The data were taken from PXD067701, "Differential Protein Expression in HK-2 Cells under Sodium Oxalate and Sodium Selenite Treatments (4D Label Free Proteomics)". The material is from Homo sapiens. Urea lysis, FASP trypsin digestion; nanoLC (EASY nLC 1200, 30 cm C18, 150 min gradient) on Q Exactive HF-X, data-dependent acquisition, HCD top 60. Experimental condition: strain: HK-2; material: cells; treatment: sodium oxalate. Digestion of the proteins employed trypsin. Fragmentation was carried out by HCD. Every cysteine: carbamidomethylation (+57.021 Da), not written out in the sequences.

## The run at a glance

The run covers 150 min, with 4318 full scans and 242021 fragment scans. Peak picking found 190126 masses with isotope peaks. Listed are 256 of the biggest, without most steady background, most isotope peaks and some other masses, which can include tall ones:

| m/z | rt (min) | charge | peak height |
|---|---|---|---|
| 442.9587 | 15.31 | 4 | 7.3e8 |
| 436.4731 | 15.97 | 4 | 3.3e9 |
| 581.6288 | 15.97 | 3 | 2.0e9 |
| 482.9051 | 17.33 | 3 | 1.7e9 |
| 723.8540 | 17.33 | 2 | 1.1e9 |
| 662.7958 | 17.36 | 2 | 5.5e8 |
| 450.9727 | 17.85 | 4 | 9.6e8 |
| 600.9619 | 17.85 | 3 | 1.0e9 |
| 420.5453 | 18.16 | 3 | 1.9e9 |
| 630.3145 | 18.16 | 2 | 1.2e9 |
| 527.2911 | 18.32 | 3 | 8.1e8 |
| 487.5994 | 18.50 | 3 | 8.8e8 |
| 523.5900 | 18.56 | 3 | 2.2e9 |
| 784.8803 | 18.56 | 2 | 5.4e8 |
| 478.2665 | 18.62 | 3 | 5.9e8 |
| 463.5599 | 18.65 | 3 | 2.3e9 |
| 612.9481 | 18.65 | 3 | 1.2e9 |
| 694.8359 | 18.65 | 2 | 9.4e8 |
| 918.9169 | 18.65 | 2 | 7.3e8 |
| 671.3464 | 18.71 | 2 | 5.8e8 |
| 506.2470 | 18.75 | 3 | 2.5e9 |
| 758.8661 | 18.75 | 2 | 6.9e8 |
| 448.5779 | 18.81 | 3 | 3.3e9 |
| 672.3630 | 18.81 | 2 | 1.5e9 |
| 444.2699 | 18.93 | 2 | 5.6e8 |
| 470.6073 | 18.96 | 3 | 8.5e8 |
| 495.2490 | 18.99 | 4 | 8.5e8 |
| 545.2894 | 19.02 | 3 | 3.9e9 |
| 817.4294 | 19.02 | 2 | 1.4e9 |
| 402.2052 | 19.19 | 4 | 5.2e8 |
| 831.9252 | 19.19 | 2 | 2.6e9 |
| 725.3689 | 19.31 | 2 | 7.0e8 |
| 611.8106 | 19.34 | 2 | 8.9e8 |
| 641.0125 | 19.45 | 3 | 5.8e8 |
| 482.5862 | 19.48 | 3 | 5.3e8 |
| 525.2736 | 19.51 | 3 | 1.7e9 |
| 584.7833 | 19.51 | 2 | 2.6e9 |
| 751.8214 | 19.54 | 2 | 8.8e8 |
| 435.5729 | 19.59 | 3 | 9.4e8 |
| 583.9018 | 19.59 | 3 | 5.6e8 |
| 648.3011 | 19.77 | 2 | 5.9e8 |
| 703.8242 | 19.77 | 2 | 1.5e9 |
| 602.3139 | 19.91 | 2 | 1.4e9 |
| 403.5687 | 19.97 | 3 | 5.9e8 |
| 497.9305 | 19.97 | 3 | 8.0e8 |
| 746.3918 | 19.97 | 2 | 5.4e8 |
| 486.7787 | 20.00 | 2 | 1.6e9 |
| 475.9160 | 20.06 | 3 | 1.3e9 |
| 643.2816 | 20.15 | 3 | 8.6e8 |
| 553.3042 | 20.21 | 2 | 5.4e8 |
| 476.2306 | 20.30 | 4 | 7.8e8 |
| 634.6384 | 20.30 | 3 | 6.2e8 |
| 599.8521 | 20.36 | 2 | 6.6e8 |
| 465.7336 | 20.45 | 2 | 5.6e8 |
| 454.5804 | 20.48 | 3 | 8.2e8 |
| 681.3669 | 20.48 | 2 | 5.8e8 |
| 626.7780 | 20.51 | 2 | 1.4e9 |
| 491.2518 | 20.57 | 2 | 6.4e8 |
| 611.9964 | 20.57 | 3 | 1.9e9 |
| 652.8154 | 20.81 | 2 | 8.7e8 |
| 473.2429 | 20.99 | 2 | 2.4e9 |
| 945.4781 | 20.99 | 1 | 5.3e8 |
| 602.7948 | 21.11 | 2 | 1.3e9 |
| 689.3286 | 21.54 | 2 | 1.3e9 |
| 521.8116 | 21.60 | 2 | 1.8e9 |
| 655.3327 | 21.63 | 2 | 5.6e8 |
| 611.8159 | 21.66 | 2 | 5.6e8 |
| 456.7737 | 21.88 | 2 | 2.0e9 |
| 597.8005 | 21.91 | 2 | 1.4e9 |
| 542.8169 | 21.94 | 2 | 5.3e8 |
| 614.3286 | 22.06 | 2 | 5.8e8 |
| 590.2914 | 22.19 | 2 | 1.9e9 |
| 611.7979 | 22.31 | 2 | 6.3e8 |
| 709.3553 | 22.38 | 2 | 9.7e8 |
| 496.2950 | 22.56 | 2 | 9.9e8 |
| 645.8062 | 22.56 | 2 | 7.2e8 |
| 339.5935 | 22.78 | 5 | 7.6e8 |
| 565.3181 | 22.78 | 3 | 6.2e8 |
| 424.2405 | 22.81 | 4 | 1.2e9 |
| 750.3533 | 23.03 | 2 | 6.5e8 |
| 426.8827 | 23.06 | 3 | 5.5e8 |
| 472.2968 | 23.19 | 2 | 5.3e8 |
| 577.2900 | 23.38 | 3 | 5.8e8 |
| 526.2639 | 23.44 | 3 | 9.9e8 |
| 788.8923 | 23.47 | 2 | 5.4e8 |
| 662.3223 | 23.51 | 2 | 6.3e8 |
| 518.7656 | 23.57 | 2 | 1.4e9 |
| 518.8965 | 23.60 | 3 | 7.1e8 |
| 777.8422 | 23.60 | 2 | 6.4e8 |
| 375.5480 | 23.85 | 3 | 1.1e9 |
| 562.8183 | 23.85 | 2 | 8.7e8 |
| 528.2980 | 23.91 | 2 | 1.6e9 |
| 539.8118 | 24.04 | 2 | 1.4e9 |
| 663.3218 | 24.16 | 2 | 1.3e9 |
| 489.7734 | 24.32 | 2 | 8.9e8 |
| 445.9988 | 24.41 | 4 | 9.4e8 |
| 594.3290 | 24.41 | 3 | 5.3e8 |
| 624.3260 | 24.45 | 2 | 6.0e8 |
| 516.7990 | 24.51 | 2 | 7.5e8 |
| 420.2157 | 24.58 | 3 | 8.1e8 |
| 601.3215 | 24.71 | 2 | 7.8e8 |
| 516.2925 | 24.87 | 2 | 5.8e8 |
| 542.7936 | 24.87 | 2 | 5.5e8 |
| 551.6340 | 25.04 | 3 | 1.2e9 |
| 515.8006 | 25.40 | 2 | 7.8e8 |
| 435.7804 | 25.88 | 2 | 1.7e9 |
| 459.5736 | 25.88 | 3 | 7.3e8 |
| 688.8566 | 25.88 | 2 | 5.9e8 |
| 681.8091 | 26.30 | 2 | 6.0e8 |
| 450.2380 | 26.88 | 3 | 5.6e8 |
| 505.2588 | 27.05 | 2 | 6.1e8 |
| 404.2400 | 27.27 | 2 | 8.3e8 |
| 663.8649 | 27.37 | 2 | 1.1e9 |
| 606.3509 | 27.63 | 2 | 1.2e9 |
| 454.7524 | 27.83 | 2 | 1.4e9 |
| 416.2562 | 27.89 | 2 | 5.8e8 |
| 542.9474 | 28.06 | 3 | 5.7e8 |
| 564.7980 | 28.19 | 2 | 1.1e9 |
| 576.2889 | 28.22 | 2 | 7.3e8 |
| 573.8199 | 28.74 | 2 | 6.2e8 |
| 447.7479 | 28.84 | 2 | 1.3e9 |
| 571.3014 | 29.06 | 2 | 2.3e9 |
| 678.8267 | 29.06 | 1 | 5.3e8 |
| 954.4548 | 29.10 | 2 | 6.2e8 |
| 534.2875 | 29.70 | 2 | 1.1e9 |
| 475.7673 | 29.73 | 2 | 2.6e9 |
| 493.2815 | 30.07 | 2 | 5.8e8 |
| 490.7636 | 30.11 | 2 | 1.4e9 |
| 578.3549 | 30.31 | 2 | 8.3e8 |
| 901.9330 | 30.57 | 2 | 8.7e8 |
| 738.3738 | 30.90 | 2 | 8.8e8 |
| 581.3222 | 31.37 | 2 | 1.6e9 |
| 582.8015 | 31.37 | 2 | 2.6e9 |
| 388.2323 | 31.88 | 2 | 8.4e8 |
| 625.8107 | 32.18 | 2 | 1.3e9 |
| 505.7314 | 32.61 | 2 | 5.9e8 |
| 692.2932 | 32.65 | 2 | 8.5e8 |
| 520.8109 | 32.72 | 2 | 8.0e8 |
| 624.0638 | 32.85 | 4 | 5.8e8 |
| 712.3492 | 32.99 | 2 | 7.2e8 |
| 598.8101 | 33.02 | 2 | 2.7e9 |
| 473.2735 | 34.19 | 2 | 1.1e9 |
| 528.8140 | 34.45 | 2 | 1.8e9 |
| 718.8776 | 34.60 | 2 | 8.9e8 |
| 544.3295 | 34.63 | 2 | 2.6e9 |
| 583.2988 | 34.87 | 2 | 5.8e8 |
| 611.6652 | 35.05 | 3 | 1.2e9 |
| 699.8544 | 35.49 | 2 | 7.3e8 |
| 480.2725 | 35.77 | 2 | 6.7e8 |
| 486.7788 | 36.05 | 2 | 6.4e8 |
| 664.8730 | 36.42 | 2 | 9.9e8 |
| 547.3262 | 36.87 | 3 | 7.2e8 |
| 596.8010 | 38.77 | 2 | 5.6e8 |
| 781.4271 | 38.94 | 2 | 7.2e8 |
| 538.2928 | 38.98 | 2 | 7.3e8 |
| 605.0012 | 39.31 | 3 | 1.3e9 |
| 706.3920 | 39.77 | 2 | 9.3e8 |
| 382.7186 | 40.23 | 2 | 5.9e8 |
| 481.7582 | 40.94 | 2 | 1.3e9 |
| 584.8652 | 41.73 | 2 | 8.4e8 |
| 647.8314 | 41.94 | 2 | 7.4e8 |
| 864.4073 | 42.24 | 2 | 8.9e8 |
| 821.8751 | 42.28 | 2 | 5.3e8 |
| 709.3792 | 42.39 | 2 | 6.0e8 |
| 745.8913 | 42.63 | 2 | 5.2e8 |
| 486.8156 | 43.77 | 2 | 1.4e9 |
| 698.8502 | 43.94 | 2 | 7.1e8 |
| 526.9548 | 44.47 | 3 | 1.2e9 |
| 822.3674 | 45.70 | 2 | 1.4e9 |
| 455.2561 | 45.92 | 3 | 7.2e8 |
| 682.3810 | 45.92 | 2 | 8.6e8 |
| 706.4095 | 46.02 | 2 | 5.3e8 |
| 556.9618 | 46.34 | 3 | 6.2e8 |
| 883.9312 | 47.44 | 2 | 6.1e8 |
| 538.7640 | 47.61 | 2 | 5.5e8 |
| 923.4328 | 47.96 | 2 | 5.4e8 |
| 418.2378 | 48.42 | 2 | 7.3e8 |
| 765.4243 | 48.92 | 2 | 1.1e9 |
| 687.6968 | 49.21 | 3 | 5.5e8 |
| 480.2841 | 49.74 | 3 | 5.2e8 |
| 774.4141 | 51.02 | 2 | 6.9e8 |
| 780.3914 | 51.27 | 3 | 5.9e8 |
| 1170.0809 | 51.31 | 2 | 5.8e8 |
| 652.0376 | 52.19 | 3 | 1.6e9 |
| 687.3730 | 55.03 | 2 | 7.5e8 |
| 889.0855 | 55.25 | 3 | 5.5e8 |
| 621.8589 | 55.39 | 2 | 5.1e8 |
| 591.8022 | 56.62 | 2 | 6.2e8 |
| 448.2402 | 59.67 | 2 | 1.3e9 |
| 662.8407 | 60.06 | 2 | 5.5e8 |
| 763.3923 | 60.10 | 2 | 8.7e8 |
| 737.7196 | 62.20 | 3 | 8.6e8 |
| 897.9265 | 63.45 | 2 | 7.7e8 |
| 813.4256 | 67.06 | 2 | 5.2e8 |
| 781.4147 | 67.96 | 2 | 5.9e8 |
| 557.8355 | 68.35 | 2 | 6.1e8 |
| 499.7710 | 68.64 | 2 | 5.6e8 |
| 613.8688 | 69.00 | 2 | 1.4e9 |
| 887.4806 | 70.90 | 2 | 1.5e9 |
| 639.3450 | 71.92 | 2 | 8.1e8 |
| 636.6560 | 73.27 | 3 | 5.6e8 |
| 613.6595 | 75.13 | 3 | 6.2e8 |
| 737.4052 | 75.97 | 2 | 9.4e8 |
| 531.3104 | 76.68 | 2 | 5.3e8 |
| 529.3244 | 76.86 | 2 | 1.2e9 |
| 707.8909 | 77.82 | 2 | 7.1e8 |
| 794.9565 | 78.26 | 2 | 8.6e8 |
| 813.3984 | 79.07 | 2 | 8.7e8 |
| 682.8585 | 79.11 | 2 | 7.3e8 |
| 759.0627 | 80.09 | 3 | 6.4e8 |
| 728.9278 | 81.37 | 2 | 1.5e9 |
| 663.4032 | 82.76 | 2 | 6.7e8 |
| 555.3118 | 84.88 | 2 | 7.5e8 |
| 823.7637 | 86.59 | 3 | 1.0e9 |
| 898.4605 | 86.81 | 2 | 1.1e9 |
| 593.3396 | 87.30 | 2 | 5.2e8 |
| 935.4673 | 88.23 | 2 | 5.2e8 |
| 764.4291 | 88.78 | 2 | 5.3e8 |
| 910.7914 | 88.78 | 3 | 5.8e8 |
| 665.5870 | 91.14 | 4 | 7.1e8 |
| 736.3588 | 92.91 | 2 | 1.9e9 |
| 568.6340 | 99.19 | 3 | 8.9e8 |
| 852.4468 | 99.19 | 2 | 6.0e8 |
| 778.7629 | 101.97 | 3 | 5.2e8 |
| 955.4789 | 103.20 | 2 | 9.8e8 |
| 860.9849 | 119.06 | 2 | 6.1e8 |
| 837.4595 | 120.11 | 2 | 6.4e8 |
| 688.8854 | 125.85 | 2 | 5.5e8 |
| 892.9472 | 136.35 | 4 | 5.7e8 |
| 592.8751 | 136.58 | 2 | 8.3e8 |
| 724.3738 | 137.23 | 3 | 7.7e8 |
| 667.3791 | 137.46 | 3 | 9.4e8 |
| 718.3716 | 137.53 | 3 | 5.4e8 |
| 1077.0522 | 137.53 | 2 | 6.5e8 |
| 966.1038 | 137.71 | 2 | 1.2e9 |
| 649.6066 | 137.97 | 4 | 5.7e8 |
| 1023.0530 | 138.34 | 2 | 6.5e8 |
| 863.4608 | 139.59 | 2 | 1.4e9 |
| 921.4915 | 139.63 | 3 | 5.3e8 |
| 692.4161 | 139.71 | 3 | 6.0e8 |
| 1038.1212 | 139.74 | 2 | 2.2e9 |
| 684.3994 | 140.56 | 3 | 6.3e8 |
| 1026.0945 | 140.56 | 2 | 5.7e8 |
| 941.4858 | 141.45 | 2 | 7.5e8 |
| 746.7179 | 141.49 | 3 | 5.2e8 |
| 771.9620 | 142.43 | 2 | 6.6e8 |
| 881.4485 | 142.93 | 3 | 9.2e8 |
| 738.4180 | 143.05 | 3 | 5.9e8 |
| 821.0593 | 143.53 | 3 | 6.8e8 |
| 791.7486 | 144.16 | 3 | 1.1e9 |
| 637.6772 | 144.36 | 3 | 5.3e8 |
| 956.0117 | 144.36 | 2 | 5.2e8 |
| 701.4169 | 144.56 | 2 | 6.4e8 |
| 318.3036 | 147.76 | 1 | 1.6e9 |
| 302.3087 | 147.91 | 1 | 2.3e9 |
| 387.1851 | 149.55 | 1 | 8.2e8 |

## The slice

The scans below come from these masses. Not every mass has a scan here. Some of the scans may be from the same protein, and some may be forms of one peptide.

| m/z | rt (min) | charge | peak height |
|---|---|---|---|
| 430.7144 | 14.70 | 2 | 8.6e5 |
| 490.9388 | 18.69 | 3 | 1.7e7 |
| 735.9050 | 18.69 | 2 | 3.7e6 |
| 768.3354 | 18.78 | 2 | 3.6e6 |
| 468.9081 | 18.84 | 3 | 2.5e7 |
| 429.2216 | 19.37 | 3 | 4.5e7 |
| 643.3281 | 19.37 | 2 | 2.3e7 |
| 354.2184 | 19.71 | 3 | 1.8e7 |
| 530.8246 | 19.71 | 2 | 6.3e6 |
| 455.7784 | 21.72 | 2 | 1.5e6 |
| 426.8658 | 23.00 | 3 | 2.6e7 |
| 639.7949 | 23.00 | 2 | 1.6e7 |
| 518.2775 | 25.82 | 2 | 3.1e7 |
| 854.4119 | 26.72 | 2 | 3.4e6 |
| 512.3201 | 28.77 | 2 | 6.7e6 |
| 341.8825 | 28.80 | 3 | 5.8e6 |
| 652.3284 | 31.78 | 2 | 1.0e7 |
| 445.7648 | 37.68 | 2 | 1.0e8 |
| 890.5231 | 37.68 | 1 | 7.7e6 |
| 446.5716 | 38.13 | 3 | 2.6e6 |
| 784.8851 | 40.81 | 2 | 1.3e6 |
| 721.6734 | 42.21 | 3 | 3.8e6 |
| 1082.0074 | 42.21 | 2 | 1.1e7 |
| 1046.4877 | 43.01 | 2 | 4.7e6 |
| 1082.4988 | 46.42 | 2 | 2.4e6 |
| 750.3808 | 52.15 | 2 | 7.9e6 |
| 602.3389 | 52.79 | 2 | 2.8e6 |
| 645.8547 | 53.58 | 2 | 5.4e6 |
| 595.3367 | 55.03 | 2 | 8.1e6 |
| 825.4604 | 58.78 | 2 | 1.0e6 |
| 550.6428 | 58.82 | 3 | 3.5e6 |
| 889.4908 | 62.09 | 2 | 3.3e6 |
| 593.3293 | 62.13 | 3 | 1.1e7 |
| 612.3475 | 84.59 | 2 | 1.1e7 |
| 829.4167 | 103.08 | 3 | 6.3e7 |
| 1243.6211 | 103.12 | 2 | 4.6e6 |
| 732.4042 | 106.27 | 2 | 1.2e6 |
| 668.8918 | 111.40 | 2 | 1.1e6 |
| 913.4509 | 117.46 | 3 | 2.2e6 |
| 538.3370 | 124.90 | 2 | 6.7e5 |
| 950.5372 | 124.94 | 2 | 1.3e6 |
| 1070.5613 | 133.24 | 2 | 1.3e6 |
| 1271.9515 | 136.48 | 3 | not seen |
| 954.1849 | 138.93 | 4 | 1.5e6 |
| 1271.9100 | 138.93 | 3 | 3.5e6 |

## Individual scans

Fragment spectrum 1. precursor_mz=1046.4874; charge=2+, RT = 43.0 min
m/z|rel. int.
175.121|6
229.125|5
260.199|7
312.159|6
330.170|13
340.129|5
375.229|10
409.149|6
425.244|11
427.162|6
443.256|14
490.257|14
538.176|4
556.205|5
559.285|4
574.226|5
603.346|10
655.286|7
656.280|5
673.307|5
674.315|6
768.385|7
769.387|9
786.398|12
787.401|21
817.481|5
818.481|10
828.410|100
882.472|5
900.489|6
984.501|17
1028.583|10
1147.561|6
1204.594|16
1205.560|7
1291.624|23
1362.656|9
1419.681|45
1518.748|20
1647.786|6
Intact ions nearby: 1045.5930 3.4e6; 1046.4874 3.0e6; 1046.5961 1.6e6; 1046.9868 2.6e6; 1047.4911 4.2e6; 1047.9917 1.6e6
Proposed peptide: ENNSEVGASGYGVPGPTWDR
Conf.: 0.99
Alternative assignments: -
Fragment assignments: [(175.12, "y1"), (340.13, "b3-H2O"), (427.16, "b4-H2O"), (556.21, "b5-H2O"), (828.41, "y7"), (984.50, "y9"), (1147.56, "y10"), (1204.59, "y11"), (1291.62, "y12"), (1362.66, "y13"), (1419.68, "y14"), (1518.75, "y15"), (1647.79, "y16")]

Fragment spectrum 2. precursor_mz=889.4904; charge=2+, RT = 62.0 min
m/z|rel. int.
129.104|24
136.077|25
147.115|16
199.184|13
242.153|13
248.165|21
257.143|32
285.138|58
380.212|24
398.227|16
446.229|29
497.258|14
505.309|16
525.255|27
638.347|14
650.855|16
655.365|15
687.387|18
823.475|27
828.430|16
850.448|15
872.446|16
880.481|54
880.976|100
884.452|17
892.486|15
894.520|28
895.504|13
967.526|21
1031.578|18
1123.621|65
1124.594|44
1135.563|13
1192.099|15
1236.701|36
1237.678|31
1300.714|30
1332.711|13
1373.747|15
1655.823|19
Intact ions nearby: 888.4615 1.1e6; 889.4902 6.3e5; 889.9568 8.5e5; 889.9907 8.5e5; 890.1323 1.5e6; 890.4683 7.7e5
Proposed peptide: QLYHLGVVEAYSGLTK
Conf.: 0.90
Alternative assignments: -
Fragment assignments: [(129.10, "y1-H2O"), (136.08, "Y immonium"), (147.12, "y1"), (242.15, "b2"), (248.17, "y2"), (505.31, "y5"), (525.26, "b4-NH3"), (638.35, "b5-NH3"), (655.37, "b5"), (687.39, "y13²⁺"), (850.45, "y8-H2O"), (880.48, "precursor-H2O²⁺"), (880.98, "precursor-NH3²⁺"), (967.53, "y9"), (1123.62, "y11"), (1236.70, "y12"), (1373.75, "y13")]

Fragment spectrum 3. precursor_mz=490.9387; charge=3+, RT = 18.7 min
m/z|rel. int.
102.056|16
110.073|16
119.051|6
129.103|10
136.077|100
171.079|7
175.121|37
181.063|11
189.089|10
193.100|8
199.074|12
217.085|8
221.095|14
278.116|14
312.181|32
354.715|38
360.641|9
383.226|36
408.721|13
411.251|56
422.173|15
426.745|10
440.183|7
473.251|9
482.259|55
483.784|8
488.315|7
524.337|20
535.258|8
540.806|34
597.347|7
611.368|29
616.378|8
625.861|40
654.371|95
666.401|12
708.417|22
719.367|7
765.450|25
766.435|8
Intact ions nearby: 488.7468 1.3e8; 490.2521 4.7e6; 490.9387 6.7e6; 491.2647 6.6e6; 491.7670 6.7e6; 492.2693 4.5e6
Proposed peptide: YGGLNSGRPVTPPR
Conf.: 0.99
Alternative assignments: -
Fragment assignments: [(136.08, "Y immonium"), (175.12, "y1"), (193.10, "a2"), (221.10, "b2"), (278.12, "b3"), (483.78, "y9²⁺"), (540.81, "y10²⁺"), (597.35, "y11²⁺"), (625.86, "y12²⁺"), (654.37, "y13²⁺"), (666.40, "y6")]

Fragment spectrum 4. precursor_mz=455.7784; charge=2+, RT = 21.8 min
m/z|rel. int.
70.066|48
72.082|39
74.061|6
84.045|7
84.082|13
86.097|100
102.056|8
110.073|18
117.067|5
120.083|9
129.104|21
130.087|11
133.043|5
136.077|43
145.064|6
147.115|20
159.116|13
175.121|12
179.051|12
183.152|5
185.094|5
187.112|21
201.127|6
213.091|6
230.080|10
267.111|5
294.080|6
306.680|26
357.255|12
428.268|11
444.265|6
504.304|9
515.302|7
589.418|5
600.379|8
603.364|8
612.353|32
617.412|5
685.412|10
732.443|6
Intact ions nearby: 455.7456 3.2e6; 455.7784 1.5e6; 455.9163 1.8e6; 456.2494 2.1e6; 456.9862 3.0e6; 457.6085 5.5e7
Proposed peptide: unidentified

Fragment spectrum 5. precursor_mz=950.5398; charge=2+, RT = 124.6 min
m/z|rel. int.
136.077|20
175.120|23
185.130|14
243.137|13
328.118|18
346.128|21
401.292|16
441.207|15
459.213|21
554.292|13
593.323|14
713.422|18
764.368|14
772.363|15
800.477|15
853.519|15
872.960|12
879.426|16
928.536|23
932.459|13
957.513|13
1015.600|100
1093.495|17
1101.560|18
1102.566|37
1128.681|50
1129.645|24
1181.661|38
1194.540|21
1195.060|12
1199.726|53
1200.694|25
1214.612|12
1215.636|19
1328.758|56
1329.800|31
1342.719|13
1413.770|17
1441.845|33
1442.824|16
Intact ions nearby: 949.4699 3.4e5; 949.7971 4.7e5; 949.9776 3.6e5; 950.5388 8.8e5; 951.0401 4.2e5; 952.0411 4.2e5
Proposed peptide: ESEILEAISQNSVVIIR
Conf.: 0.99
Alternative assignments: -
Fragment assignments: [(175.12, "y1"), (185.13, "AI internal"), (243.14, "EI internal"), (328.12, "b3-H2O"), (346.13, "b3"), (401.29, "y3"), (441.21, "b4-H2O"), (459.21, "b4"), (554.29, "b5-H2O"), (772.36, "b7"), (1015.60, "y9"), (1128.68, "y10"), (1199.73, "y11"), (1214.61, "b11"), (1328.76, "y12"), (1441.85, "y13")]

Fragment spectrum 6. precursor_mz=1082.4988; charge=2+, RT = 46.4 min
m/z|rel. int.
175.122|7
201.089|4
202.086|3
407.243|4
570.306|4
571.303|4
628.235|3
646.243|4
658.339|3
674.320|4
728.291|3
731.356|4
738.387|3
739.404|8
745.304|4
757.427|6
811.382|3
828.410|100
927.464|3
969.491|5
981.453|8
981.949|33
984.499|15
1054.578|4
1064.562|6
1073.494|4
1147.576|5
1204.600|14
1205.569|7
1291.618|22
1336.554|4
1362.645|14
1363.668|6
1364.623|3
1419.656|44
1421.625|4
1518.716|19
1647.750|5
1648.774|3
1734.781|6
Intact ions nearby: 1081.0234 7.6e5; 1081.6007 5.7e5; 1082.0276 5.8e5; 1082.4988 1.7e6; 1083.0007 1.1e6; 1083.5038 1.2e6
Proposed peptide: AENN(+0.98)SEVGASGYGVPGPTWDR
Conf.: 0.45
Alternative assignments: AEN(+0.98)NSEVGASGYGVPGPTWDR, probability 0.45
Too few site-determining ions to place the modification firmly.
Fragment assignments (first sequence): [(175.12, "y1"), (201.09, "b2"), (628.24, "b6-H2O"), (646.24, "b6"), (674.32, "y5"), (728.29, "b7-NH3"), (731.36, "y6"), (745.30, "b7"), (811.38, "y7-NH3"), (828.41, "y7"), (927.46, "y8"), (984.50, "y9"), (1073.49, "precursor-H2O²⁺"), (1147.58, "y10"), (1204.60, "y11"), (1291.62, "y12"), (1336.55, "b14"), (1362.65, "y13"), (1419.66, "y14"), (1518.72, "y15"), (1647.75, "y16"), (1734.78, "y17")]

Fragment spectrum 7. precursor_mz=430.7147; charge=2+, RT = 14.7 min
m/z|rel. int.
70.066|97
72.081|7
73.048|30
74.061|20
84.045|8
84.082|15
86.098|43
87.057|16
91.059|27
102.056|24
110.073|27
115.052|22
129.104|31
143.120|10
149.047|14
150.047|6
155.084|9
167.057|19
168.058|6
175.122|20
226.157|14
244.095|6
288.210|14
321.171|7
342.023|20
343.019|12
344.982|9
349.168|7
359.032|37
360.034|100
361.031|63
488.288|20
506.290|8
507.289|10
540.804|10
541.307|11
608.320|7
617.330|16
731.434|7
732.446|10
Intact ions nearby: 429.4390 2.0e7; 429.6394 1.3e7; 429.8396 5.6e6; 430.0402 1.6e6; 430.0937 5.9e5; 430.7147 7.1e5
Proposed peptide: GGEEAEIR
Conf.: 0.75
Alternative assignments: none of these, probability 0.25
Fragment assignments: [(84.05, "E-H2O immonium"), (86.10, "L/I immonium"), (87.06, "a2"), (102.06, "E immonium"), (115.05, "b2"), (175.12, "y1"), (244.10, "b3"), (288.21, "y2"), (488.29, "y4"), (617.33, "y5")]

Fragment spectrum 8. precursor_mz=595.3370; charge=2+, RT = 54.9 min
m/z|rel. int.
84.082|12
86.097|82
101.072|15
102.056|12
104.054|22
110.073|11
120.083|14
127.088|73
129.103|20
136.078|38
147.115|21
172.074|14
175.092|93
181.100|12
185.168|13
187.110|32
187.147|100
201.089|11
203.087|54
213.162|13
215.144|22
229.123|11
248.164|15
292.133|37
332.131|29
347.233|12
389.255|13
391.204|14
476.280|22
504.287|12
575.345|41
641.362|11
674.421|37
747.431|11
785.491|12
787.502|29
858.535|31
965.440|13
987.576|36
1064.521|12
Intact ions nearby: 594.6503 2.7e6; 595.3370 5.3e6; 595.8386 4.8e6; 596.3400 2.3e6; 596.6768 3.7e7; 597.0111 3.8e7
Proposed peptide: AMEALVVEVTK
Conf.: 0.99
Alternative assignments: -
Fragment assignments: [(84.08, "K-NH3 immonium"), (86.10, "L/I immonium"), (102.06, "E immonium"), (104.05, "M immonium"), (129.10, "y1-H2O"), (147.12, "y1"), (175.09, "a2"), (185.17, "LV-CO internal"), (201.09, "EA internal"), (203.09, "b2"), (213.16, "LV internal"), (229.12, "VE internal"), (248.16, "y2"), (332.13, "b3"), (347.23, "y3"), (476.28, "y4"), (575.35, "y5"), (674.42, "y6"), (787.50, "y7"), (858.54, "y8"), (987.58, "y9")]

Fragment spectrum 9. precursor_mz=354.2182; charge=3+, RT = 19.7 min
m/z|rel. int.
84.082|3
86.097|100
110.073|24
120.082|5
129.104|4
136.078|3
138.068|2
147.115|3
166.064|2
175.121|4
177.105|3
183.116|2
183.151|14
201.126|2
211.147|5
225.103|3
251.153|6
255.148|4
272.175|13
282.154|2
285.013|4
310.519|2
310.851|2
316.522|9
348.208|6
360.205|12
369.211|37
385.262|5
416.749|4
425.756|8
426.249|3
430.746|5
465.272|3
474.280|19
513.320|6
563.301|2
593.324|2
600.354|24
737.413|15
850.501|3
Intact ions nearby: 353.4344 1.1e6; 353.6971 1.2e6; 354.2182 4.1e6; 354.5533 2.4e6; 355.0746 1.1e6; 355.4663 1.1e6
Proposed peptide: LPLHSQIPR
Conf.: 0.99
Alternative assignments: -
Fragment assignments: [(86.10, "L/I immonium"), (110.07, "H immonium"), (175.12, "y1"), (183.15, "a2"), (211.15, "b2"), (225.10, "HS internal"), (251.15, "LH internal"), (255.15, "y2-NH3"), (272.18, "y2"), (316.52, "y8³⁺"), (348.21, "PLH internal"), (360.21, "y6-H2O²⁺"), (369.21, "y6²⁺"), (385.26, "y3"), (416.75, "y7-H2O²⁺"), (425.76, "y7²⁺"), (465.27, "y8-H2O²⁺"), (474.28, "y8²⁺"), (513.32, "y4"), (563.30, "PLHSQ internal"), (600.35, "y5"), (737.41, "y6"), (850.50, "y7")]

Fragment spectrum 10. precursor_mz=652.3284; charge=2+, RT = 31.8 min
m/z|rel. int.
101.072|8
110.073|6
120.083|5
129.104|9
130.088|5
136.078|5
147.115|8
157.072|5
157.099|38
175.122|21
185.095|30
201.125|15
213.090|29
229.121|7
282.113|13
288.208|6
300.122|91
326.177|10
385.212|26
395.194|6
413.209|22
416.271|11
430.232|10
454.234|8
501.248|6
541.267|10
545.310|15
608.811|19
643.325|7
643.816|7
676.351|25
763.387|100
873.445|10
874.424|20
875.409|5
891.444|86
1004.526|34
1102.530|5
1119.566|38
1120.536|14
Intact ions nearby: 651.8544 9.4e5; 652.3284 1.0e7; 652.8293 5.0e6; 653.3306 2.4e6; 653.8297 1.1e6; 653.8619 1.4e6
Proposed peptide: SPDLQSMEQIR
Conf.: 0.99
Alternative assignments: -
Fragment assignments: [(101.07, "Q immonium"), (157.10, "a2"), (175.12, "y1"), (185.10, "b2"), (201.13, "DL-CO internal"), (213.09, "PD internal"), (229.12, "DL internal"), (282.11, "b3-H2O"), (288.21, "y2"), (300.12, "b3"), (326.18, "PDL internal"), (385.21, "a4"), (395.19, "b4-H2O"), (413.21, "b4"), (416.27, "y3"), (454.23, "PDLQ internal"), (541.27, "b5"), (545.31, "y4"), (608.81, "y10²⁺"), (643.33, "precursor-H2O²⁺"), (643.82, "precursor-NH3²⁺"), (676.35, "y5"), (763.39, "y6"), (873.45, "y7-H2O"), (874.42, "y7-NH3"), (891.44, "y7"), (1004.53, "y8"), (1102.53, "y9-NH3"), (1119.57, "y9")]

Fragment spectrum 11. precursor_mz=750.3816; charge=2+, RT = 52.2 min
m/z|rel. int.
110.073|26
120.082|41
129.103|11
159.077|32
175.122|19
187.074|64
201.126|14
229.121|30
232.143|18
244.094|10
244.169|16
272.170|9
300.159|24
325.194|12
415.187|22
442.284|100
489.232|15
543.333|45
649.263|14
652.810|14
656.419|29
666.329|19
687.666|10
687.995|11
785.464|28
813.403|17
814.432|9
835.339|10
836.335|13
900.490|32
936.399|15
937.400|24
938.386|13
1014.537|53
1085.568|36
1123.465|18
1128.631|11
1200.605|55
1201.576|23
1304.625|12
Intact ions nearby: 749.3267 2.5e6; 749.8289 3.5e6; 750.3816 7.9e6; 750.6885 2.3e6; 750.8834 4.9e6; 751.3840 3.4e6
Proposed peptide: DALDANDELTPLGR
Conf.: 0.99
Alternative assignments: -
Fragment assignments: [(159.08, "a2"), (175.12, "y1"), (187.07, "b2"), (201.13, "LD-CO internal"), (229.12, "LD internal"), (232.14, "y2"), (300.16, "b3"), (415.19, "b4"), (442.28, "y4"), (543.33, "y5"), (656.42, "y6"), (785.46, "y7"), (900.49, "y8"), (1014.54, "y9"), (1085.57, "y10"), (1200.61, "y11")]

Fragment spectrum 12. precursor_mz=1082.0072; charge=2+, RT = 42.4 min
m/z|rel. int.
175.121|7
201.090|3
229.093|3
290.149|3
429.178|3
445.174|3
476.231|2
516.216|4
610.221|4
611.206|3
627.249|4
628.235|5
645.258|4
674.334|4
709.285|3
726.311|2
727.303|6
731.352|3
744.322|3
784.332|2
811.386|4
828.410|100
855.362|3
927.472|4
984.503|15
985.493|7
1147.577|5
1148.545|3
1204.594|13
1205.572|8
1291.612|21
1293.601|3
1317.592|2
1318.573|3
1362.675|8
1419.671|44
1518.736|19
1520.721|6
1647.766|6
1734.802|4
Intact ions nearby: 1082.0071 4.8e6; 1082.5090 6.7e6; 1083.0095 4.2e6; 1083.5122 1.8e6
Compared with scan 1, the neutral mass is about 71.04 Da heavier. Shared peaks include that scan's y9, y10, y11, y12, y13, y14, y15 and y16.
Proposed peptide: AENNSEVGASGYGVPGPTWDR
Conf.: 0.99
Alternative assignments: -
Fragment assignments: [(175.12, "y1"), (201.09, "b2"), (290.15, "y2"), (429.18, "b4"), (445.17, "ENNS internal"), (476.23, "y3"), (516.22, "b5"), (627.25, "b6-H2O"), (628.24, "b6-NH3"), (645.26, "b6"), (674.33, "y5"), (726.31, "b7-H2O"), (727.30, "b7-NH3"), (731.35, "y6"), (744.32, "b7"), (784.33, "b8-NH3"), (811.39, "y7-NH3"), (828.41, "y7"), (855.36, "b9-NH3"), (927.47, "y8"), (984.50, "y9"), (1147.58, "y10"), (1204.59, "y11"), (1291.61, "y12"), (1317.59, "b14-H2O"), (1318.57, "b14-NH3"), (1362.68, "y13"), (1419.67, "y14"), (1518.74, "y15"), (1647.77, "y16"), (1734.80, "y17")]

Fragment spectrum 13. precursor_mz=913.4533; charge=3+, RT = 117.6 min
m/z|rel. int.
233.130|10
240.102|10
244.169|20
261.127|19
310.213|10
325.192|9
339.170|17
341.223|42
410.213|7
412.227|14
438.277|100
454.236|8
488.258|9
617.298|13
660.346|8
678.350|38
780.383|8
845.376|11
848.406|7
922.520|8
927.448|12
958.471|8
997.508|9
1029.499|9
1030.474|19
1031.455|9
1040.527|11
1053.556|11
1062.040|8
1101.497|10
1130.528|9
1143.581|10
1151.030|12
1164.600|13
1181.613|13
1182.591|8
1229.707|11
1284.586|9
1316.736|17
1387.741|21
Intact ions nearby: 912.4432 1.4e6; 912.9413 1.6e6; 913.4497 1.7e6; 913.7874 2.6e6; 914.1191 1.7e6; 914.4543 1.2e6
Proposed peptide: YPVQEYFLEDCIQMTHFVPPPK
Conf.: 0.99
Alternative assignments: -
Fragment assignments: [(233.13, "a2"), (244.17, "y2"), (261.13, "b2"), (325.19, "PVQ internal"), (341.22, "y3"), (438.28, "y4"), (454.24, "PVQE internal"), (488.26, "b4"), (617.30, "b5"), (922.52, "y8"), (927.45, "b7"), (1040.53, "b8"), (1053.56, "y9"), (1101.50, "b17²⁺"), (1151.03, "b18²⁺"), (1164.60, "y10-NH3"), (1181.61, "y10"), (1284.59, "b10")]

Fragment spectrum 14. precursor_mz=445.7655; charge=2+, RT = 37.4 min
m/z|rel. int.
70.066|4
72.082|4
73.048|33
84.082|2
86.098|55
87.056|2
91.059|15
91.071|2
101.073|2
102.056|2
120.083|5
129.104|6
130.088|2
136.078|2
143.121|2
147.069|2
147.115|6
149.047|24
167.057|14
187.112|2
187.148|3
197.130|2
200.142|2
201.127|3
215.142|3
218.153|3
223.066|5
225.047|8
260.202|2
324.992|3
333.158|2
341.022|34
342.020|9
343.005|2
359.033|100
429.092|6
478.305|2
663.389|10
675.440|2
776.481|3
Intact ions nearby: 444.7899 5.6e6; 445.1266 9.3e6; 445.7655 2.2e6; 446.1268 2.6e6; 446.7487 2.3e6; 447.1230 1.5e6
Proposed peptide: GGIGQFLAK
Conf.: 0.90
Alternative assignments: -
Fragment assignments: [(84.08, "K-NH3 immonium"), (86.10, "L/I immonium"), (87.06, "a2"), (101.07, "Q immonium"), (120.08, "F immonium"), (129.10, "y1-H2O"), (130.09, "y1-NH3"), (147.12, "y1"), (200.14, "a3"), (201.13, "y2-NH3"), (218.15, "y2"), (333.16, "GQF internal"), (478.31, "y4"), (663.39, "y6"), (776.48, "y7")]

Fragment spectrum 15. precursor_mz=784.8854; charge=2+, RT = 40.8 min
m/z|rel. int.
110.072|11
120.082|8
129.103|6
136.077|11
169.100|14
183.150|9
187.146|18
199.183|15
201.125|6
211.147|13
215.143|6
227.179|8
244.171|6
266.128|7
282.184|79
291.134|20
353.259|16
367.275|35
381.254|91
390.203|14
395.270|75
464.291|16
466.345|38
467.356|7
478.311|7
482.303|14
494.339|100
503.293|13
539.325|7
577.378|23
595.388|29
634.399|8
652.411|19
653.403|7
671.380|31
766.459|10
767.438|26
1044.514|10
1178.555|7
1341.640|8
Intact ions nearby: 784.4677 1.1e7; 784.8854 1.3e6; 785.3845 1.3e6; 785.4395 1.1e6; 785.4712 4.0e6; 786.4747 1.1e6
Proposed peptide: unidentified

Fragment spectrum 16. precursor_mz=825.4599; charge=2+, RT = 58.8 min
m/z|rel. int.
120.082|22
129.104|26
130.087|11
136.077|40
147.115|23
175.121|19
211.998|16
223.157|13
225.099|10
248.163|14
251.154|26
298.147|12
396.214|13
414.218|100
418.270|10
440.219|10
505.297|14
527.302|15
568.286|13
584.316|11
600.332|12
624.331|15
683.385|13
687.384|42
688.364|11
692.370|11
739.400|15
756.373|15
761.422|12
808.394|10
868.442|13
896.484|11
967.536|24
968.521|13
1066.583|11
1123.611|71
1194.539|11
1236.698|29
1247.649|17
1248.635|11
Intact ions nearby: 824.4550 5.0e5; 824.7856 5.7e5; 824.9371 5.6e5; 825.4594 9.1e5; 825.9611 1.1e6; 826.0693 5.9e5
Compared with scan 2, the neutral mass is about 128.06 Da lighter. The peaks in common include scan 2's y1, y2, y5, y9, y11, y12 and y13²⁺. Moved by the same mass: scan 2's b5 to 527.30 (b4 here).
Proposed peptide: LYHLGVVEAYSGLTK
Conf.: 0.99
Alternative assignments: -
Fragment assignments: [(129.10, "y1-H2O"), (130.09, "y1-NH3"), (136.08, "Y immonium"), (147.12, "y1"), (223.16, "HL-CO internal"), (248.16, "y2"), (251.15, "HL internal"), (396.21, "b3-H2O"), (414.22, "b3"), (418.27, "y4"), (505.30, "y5"), (527.30, "b4"), (584.32, "b5"), (683.39, "b6"), (687.38, "y13²⁺"), (739.40, "y7"), (868.44, "y8"), (967.54, "y9"), (1066.58, "y10"), (1123.61, "y11"), (1236.70, "y12")]

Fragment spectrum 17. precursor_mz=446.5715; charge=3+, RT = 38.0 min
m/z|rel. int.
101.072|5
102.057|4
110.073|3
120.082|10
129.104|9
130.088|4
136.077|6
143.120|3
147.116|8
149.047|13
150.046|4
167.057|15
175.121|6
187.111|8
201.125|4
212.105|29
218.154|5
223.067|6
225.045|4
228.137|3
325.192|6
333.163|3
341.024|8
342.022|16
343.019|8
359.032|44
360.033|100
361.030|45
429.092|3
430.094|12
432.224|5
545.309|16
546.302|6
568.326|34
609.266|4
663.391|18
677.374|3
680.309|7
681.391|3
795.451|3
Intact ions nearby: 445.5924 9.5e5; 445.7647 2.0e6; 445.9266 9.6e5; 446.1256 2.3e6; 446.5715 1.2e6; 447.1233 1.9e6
Proposed peptide: DHDLQAILQER
Conf.: 0.75
Alternative assignments: none of these, probability 0.25
Fragment assignments: [(101.07, "Q immonium"), (102.06, "E immonium"), (110.07, "H immonium"), (175.12, "y1"), (432.22, "y3"), (545.31, "y4"), (609.27, "b5"), (680.31, "b6")]

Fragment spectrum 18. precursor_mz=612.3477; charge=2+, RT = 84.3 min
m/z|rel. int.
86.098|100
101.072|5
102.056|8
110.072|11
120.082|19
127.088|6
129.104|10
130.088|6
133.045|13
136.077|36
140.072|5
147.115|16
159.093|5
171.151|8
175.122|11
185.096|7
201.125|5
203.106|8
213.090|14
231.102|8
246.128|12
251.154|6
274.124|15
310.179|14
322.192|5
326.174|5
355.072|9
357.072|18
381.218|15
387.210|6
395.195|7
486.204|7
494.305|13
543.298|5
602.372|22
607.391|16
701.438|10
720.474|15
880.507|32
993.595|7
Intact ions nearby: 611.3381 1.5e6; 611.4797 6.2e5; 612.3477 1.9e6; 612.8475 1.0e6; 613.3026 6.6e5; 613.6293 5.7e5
Proposed peptide: ETICLLLAYK
Conf.: 0.99
Alternative assignments: -
Fragment assignments: [(86.10, "L/I immonium"), (102.06, "a1"), (129.10, "y1-H2O"), (130.09, "y1-NH3"), (133.05, "C(cam) immonium"), (136.08, "Y immonium"), (147.12, "y1"), (203.11, "a2"), (213.09, "b2-H2O"), (231.10, "b2"), (274.12, "IC internal"), (310.18, "y2"), (326.17, "b3-H2O"), (381.22, "y3"), (387.21, "ICL internal"), (486.20, "b4-H2O"), (494.31, "y4"), (607.39, "y5"), (720.47, "y6"), (880.51, "y7"), (993.60, "y8")]

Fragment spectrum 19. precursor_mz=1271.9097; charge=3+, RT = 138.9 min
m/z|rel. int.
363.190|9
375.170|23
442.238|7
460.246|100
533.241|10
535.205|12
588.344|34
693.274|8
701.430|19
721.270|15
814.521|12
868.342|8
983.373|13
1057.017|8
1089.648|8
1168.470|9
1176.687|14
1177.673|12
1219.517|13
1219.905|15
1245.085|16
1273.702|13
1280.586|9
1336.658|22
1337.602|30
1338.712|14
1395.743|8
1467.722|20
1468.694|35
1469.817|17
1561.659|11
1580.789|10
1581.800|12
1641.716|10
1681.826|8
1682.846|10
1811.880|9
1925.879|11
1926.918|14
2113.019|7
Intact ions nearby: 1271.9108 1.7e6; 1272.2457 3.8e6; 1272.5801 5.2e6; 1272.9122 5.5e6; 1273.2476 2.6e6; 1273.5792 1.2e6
Proposed peptide: SAPNYCGEFDNAGGMMSVDETLMCSFQILKPSEK
Conf.: 0.90
Alternative assignments: -
Fragment assignments: [(363.19, "y3"), (375.17, "PNY internal"), (442.24, "y4-H2O"), (460.25, "y4"), (533.24, "b5"), (535.21, "PNYC internal"), (588.34, "y5"), (693.27, "b6"), (701.43, "y6"), (721.27, "PNYCGE internal"), (814.52, "y7"), (1089.65, "y9"), (1176.69, "y10"), (1467.72, "y12")]

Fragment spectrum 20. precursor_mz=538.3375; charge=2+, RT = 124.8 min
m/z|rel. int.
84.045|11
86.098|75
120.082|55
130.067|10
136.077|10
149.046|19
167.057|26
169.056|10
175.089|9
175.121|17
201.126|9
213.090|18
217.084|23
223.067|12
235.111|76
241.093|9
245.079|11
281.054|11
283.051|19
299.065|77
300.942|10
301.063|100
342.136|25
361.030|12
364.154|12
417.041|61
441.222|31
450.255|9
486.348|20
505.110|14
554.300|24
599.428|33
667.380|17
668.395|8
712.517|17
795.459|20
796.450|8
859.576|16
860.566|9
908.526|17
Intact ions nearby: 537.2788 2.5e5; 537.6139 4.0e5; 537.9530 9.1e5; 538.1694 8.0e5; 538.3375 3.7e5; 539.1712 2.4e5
Proposed peptide: TDFLLVVLR
Conf.: 0.99
Alternative assignments: -
Fragment assignments: [(86.10, "L/I immonium"), (120.08, "F immonium"), (175.12, "y1"), (217.08, "b2"), (364.15, "b3"), (486.35, "y4"), (599.43, "y5"), (712.52, "y6"), (859.58, "y7")]

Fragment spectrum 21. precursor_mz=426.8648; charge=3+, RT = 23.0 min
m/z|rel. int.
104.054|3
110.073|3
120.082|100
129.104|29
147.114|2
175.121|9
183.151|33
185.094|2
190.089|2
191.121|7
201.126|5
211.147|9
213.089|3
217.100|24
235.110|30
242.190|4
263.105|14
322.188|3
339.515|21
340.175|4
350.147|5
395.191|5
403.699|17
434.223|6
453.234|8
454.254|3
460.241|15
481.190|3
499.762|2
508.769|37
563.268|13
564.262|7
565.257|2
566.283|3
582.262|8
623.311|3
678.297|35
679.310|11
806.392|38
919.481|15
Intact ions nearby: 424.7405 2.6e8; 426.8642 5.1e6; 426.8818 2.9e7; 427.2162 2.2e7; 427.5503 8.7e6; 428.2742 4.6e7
Proposed peptide: ETHMTPEMFR
Conf.: 0.90
Alternative assignments: -
Fragment assignments: [(104.05, "M immonium"), (110.07, "H immonium"), (120.08, "F immonium"), (175.12, "y1"), (213.09, "b2-H2O"), (322.19, "y2"), (350.15, "b3-H2O"), (453.23, "y3"), (481.19, "b4-H2O"), (564.26, "y4-H2O"), (582.26, "y4"), (679.31, "y5")]

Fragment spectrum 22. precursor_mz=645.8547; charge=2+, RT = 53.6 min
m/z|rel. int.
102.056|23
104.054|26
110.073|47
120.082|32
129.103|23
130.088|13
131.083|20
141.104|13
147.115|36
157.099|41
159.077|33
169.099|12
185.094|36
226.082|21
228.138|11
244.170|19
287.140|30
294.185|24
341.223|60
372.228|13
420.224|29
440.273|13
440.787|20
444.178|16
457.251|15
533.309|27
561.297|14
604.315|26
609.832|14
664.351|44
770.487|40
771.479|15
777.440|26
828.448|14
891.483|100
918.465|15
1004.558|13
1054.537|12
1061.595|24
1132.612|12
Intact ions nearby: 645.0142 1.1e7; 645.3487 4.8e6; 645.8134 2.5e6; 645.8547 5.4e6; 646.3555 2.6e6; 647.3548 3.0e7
Proposed peptide: SAAGINLMIGSTR
Conf.: 0.99
Alternative assignments: -
Fragment assignments: [(104.05, "M immonium"), (131.08, "a2"), (159.08, "b2"), (287.14, "b4"), (341.22, "INL internal"), (420.22, "y4"), (533.31, "y5"), (664.35, "y6"), (777.44, "y7"), (891.48, "y8"), (1004.56, "y9"), (1061.60, "y10"), (1132.61, "y11")]

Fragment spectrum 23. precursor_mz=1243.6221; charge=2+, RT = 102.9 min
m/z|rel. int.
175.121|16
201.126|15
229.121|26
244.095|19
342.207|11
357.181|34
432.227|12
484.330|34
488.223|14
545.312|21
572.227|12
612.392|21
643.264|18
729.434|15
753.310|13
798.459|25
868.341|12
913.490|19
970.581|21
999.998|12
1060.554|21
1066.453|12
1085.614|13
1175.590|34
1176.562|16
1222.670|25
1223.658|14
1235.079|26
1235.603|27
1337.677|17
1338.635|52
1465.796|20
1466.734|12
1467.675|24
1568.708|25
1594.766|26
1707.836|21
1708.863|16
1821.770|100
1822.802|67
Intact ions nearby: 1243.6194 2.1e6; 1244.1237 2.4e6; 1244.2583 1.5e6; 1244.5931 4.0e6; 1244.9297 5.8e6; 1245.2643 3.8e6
Proposed peptide: NELMYQLEQDHDLQAILQER
Conf.: 0.99
Alternative assignments: -
Fragment assignments: [(175.12, "y1"), (244.10, "b2"), (357.18, "b3"), (432.23, "y3"), (488.22, "b4"), (545.31, "y4"), (729.43, "y6"), (970.58, "y8"), (1000.00, "y16²⁺"), (1085.61, "y9"), (1222.67, "y10"), (1337.68, "y11")]

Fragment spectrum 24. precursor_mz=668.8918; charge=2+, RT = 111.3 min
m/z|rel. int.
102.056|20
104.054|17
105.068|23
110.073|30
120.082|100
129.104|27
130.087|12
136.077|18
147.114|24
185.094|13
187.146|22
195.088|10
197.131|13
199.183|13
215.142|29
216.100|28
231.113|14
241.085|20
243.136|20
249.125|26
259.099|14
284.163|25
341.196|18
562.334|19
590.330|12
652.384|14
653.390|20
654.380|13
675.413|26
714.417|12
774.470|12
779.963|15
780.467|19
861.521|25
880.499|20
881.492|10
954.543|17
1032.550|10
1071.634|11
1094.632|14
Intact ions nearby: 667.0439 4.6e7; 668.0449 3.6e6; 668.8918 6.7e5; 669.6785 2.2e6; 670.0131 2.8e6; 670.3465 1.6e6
Proposed peptide: LETICLLLAYK
Conf.: 0.50
Alternative assignments: none of these, probability 0.50
Fragment assignments: [(102.06, "E immonium"), (129.10, "y1-H2O"), (130.09, "y1-NH3"), (136.08, "Y immonium"), (147.11, "y1"), (215.14, "a2"), (243.14, "b2"), (880.50, "y7"), (1094.63, "y9")]

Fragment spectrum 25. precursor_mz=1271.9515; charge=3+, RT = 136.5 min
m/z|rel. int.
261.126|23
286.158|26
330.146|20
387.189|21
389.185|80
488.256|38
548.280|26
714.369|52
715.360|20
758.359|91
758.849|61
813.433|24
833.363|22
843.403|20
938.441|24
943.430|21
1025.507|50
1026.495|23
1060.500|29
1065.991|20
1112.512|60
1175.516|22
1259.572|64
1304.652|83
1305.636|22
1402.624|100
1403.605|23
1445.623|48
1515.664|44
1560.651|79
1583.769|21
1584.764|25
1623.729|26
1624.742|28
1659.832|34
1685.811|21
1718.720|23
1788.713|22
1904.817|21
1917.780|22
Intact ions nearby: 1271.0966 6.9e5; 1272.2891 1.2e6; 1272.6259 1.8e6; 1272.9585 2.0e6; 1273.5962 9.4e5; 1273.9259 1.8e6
Proposed peptide: IMRPTDVPDTGLLCDLLWSDPDKDVQGWGENDR
Conf.: 0.90
Alternative assignments: -
Fragment assignments: [(387.19, "DTGL internal"), (714.37, "b6"), (758.36, "y13²⁺"), (813.43, "b7"), (833.36, "y7"), (943.43, "y16-H2O²⁺"), (1025.51, "b9"), (1060.50, "y9"), (1175.52, "y10"), (1259.57, "y21²⁺"), (1515.66, "y13")]

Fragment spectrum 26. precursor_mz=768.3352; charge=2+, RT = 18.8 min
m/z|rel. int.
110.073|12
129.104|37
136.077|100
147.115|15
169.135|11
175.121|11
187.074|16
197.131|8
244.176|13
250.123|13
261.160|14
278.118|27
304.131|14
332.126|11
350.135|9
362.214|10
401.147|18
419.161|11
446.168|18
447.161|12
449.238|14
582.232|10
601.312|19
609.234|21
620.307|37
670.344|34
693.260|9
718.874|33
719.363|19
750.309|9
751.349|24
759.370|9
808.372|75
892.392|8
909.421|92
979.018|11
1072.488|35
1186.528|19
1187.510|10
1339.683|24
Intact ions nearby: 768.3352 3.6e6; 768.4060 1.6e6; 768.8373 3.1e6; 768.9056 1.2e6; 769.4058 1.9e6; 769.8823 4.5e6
Proposed peptide: EGYNYTGMGNSTNK
Conf.: 0.99
Alternative assignments: -
Fragment assignments: [(129.10, "y1-H2O"), (136.08, "Y immonium"), (147.12, "y1"), (187.07, "b2"), (250.12, "YN-CO internal"), (261.16, "y2"), (278.12, "YN internal"), (332.13, "b3-H2O"), (350.14, "b3"), (362.21, "y3"), (446.17, "b4-H2O"), (447.16, "b4-NH3"), (449.24, "y4"), (609.23, "b5-H2O"), (620.31, "y6"), (751.35, "y7"), (808.37, "y8"), (892.39, "y9-NH3"), (909.42, "y9"), (1072.49, "y10"), (1186.53, "y11")]

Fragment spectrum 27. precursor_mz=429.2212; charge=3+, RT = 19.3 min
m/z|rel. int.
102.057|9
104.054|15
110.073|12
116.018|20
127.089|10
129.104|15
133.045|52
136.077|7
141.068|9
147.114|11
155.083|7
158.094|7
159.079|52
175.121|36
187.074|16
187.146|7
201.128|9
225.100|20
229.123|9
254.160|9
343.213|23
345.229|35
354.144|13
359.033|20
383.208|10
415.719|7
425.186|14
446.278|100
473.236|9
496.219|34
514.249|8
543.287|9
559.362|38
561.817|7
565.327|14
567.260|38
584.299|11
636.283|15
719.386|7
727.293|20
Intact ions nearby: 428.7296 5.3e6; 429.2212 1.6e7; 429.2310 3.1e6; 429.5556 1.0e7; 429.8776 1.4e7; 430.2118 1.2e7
Proposed peptide: SHEAAACITGLR
Conf.: 0.99
Alternative assignments: -
Fragment assignments: [(102.06, "E immonium"), (110.07, "H immonium"), (133.05, "C(cam) immonium"), (141.07, "TG-H2O internal"), (158.09, "y1-NH3"), (159.08, "TG internal"), (175.12, "y1"), (225.10, "b2"), (345.23, "y3"), (354.14, "b3"), (425.19, "b4"), (446.28, "y4"), (496.22, "b5"), (559.36, "y5"), (567.26, "b6"), (719.39, "y6"), (727.29, "b7")]

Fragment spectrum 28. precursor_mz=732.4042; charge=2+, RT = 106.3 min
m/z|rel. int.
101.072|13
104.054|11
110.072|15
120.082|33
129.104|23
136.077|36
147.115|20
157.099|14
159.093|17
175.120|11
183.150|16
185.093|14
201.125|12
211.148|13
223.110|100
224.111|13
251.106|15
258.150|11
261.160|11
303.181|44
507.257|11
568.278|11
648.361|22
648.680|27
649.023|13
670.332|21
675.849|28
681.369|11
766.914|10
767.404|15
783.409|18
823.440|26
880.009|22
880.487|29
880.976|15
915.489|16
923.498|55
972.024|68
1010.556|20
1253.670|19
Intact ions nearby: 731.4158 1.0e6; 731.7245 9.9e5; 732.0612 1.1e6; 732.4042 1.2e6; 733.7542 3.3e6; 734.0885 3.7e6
Proposed peptide: LPGWNLIYTMQK
Conf.: 0.90
Alternative assignments: -
Fragment assignments: [(101.07, "Q immonium"), (104.05, "M immonium"), (129.10, "y1-H2O"), (136.08, "Y immonium"), (147.12, "y1"), (159.09, "W immonium"), (183.15, "a2"), (211.15, "b2"), (258.15, "y2-NH3"), (507.26, "y4"), (568.28, "b5"), (670.33, "y5"), (675.85, "y11²⁺"), (681.37, "b6"), (783.41, "y6")]

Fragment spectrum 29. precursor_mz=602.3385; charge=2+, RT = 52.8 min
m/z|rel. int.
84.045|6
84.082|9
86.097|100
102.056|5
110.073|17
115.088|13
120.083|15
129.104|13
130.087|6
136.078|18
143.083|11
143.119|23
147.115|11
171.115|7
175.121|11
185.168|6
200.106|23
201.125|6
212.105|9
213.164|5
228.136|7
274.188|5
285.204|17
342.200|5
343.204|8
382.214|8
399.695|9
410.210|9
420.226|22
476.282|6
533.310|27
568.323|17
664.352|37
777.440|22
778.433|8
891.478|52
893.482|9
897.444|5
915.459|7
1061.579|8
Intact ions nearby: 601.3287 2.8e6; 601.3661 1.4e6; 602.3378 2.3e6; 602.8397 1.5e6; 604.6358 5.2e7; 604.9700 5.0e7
Relative to scan 22, the neutral mass is about 87.03 Da lighter. Shared peaks include that scan's y4, y5, y6, y7 and y8. Shifted by that mass: scan 22's b4 to 200.11 (b3 here).
Proposed peptide: AAGINLMIGSTR
Conf.: 0.99
Alternative assignments: -
Fragment assignments: [(86.10, "L/I immonium"), (115.09, "a2"), (143.08, "b2"), (143.12, "GI-CO internal"), (171.12, "GI internal"), (175.12, "y1"), (200.11, "b3"), (228.14, "IN internal"), (410.21, "b5-NH3"), (420.23, "y4"), (533.31, "y5"), (664.35, "y6"), (777.44, "y7"), (891.48, "y8")]

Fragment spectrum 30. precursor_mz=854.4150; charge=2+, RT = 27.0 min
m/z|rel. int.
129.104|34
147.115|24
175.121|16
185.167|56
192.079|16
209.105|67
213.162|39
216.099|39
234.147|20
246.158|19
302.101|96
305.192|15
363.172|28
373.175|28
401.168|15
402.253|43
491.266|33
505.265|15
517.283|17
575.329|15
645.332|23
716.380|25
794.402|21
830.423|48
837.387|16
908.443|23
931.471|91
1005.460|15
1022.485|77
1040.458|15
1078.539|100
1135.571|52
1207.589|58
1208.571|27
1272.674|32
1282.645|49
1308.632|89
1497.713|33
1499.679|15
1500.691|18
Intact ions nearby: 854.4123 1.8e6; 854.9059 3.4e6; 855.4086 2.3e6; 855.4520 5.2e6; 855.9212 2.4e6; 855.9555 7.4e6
Proposed peptide: AHNNMTNYATVWASK
Conf.: 0.70
Alternative assignments: none of these, probability 0.30
Fragment assignments: [(129.10, "y1-H2O"), (147.12, "y1"), (209.11, "b2"), (234.15, "y2"), (491.27, "y4")]

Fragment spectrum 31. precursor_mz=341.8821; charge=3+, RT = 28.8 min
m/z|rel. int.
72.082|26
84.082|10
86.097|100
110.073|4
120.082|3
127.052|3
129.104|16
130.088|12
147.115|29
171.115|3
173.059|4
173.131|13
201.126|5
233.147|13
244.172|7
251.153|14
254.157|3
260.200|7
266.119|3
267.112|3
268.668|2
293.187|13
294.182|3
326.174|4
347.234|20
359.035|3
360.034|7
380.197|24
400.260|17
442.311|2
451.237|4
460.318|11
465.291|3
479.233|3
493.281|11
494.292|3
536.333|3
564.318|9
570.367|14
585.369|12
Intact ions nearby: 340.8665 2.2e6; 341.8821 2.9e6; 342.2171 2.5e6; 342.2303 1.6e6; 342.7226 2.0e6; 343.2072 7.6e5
Proposed peptide: LHEIALSIK
Conf.: 0.99
Alternative assignments: -
Fragment assignments: [(84.08, "K-NH3 immonium"), (86.10, "L/I immonium"), (110.07, "H immonium"), (129.10, "y1-H2O"), (130.09, "y1-NH3"), (147.12, "y1"), (173.13, "LS-CO internal"), (201.13, "LS internal"), (251.15, "b2"), (260.20, "y2"), (267.11, "HE internal"), (347.23, "y3"), (380.20, "b3"), (442.31, "y4-H2O"), (451.24, "HEIA internal"), (460.32, "y4"), (493.28, "b4"), (564.32, "b5")]

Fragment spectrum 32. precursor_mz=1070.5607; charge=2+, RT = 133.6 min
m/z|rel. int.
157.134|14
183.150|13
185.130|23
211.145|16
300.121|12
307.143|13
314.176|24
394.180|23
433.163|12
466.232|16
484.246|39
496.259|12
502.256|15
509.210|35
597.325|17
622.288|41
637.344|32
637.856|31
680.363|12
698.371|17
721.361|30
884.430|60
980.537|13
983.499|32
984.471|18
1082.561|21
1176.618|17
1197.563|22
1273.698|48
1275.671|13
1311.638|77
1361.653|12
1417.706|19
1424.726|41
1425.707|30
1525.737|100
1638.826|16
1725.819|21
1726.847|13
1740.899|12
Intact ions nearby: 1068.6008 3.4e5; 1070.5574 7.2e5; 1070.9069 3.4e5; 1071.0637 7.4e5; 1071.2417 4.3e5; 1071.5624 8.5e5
Proposed peptide: IAETSITINDVVYVIDSCK
Conf.: 0.99
Alternative assignments: -
Fragment assignments: [(157.13, "a2"), (185.13, "b2"), (307.14, "y2"), (314.18, "b3"), (394.18, "y3"), (484.25, "b5-H2O"), (502.26, "b5"), (509.21, "y4"), (597.33, "b6-H2O"), (622.29, "y5"), (698.37, "b7-H2O"), (721.36, "y6"), (884.43, "y7"), (983.50, "y8"), (1082.56, "y9"), (1197.56, "y10"), (1311.64, "y11"), (1424.73, "y12"), (1525.74, "y13"), (1638.83, "y14")]

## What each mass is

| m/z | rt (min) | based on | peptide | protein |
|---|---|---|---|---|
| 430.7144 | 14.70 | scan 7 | GGEEAEIR (uncertain) | DHX9, if the peptide is right |
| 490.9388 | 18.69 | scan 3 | YGGLNSGRPVTPPR | PPP1CB |
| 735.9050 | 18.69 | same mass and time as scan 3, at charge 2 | YGGLNSGRPVTPPR | PPP1CB |
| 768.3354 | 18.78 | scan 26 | EGYNYTGMGNSTNK | DHX9 |
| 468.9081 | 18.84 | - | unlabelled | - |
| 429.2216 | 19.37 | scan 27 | SHEAAACITGLR | DHX9 |
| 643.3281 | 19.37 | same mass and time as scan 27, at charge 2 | SHEAAACITGLR | DHX9 |
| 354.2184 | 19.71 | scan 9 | LPLHSQIPR | DHX9 |
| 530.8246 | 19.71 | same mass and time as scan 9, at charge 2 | LPLHSQIPR | DHX9 |
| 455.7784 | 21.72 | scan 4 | unlabelled | - |
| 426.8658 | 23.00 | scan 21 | ETHMTPEMFR | DHX9 |
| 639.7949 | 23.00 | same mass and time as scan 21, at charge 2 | ETHMTPEMFR | DHX9 |
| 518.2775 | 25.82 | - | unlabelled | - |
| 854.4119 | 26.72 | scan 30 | AHNNMTNYATVWASK (uncertain) | DHX9, if the peptide is right |
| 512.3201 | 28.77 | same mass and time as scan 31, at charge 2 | LHEIALSIK | DHX9 |
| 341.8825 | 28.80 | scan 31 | LHEIALSIK | DHX9 |
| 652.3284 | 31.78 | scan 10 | SPDLQSMEQIR | PPP1CB (or a close relative) |
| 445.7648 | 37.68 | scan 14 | GGIGQFLAK | DHX9 |
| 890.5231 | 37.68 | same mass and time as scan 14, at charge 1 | GGIGQFLAK | DHX9 |
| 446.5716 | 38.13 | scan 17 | DHDLQAILQER (uncertain) | DHX9, if the peptide is right |
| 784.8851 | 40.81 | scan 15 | unlabelled | - |
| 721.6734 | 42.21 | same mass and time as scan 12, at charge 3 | AENNSEVGASGYGVPGPTWDR | DHX9 |
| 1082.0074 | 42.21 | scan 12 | AENNSEVGASGYGVPGPTWDR | DHX9 |
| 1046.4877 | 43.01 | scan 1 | ENNSEVGASGYGVPGPTWDR | DHX9 |
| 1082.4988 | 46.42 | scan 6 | AENN(+0.98)SEVGASGYGVPGPTWDR (site uncertain) | DHX9 |
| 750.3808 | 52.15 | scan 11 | DALDANDELTPLGR | DHX9 |
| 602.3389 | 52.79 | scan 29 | AAGINLMIGSTR | DHX9 |
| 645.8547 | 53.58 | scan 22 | SAAGINLMIGSTR | DHX9 |
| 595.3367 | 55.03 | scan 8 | AMEALVVEVTK | DHX9 |
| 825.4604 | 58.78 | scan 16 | LYHLGVVEAYSGLTK | DHX9 |
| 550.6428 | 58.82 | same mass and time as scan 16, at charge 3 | LYHLGVVEAYSGLTK | DHX9 |
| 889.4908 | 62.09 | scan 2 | QLYHLGVVEAYSGLTK | DHX9 |
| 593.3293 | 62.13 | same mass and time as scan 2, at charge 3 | QLYHLGVVEAYSGLTK | DHX9 |
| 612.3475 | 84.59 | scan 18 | ETICLLLAYK | PPP1CB (or a close relative) |
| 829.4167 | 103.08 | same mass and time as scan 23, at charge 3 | NELMYQLEQDHDLQAILQER | DHX9 |
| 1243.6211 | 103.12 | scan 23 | NELMYQLEQDHDLQAILQER | DHX9 |
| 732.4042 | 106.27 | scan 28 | LPGWNLIYTMQK | DHX9 |
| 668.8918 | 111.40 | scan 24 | LETICLLLAYK (only a guess) | PPP1CB (or a close relative), if the peptide is right |
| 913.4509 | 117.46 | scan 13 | YPVQEYFLEDCIQMTHFVPPPK | DHX9 |
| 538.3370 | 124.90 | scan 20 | TDFLLVVLR | DHX9 |
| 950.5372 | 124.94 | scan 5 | ESEILEAISQNSVVIIR | DHX9 |
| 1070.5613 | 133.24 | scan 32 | IAETSITINDVVYVIDSCK | DHX9 |
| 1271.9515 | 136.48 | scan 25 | IMRPTDVPDTGLLCDLLWSDPDKDVQGWGENDR | PPP1CB |
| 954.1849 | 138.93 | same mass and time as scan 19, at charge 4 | SAPNYCGEFDNAGGMMSVDETLMCSFQILKPSEK | PPP1CB |
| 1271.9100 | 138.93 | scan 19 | SAPNYCGEFDNAGGMMSVDETLMCSFQILKPSEK | PPP1CB |

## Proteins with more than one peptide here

- Scans 1, 2, 5, 6, 8, 9, 11, 12, 13, 14, 16, 20, 21, 22, 23, 26, 27, 28, 29, 31 and 32: 20 peptides of ATP-dependent RNA helicase A (DHX9, Q08211). These scans cover residues 41-54, 121-141, 249-264, 366-385, 394-410, 520-528, 568-589, 657-668, 684-692, 715-733, 786-795, 798-806, 811-819, 840-853, 1093-1104, 1106-1116 and 1142-1154 of its 1270 residues. Scans 7, 17 and 30 may belong here too.
- Scans 3, 10, 18, 19 and 25: 5 peptides of Serine/threonine-protein phosphatase PP1-beta catalytic subunit (PPP1CB, P62140). These scans cover residues 101-110, 176-186, 188-220, 267-300 and 306-319 of its 327 residues. 2 of the peptides could also come from a close relative. Scan 24 may belong here too.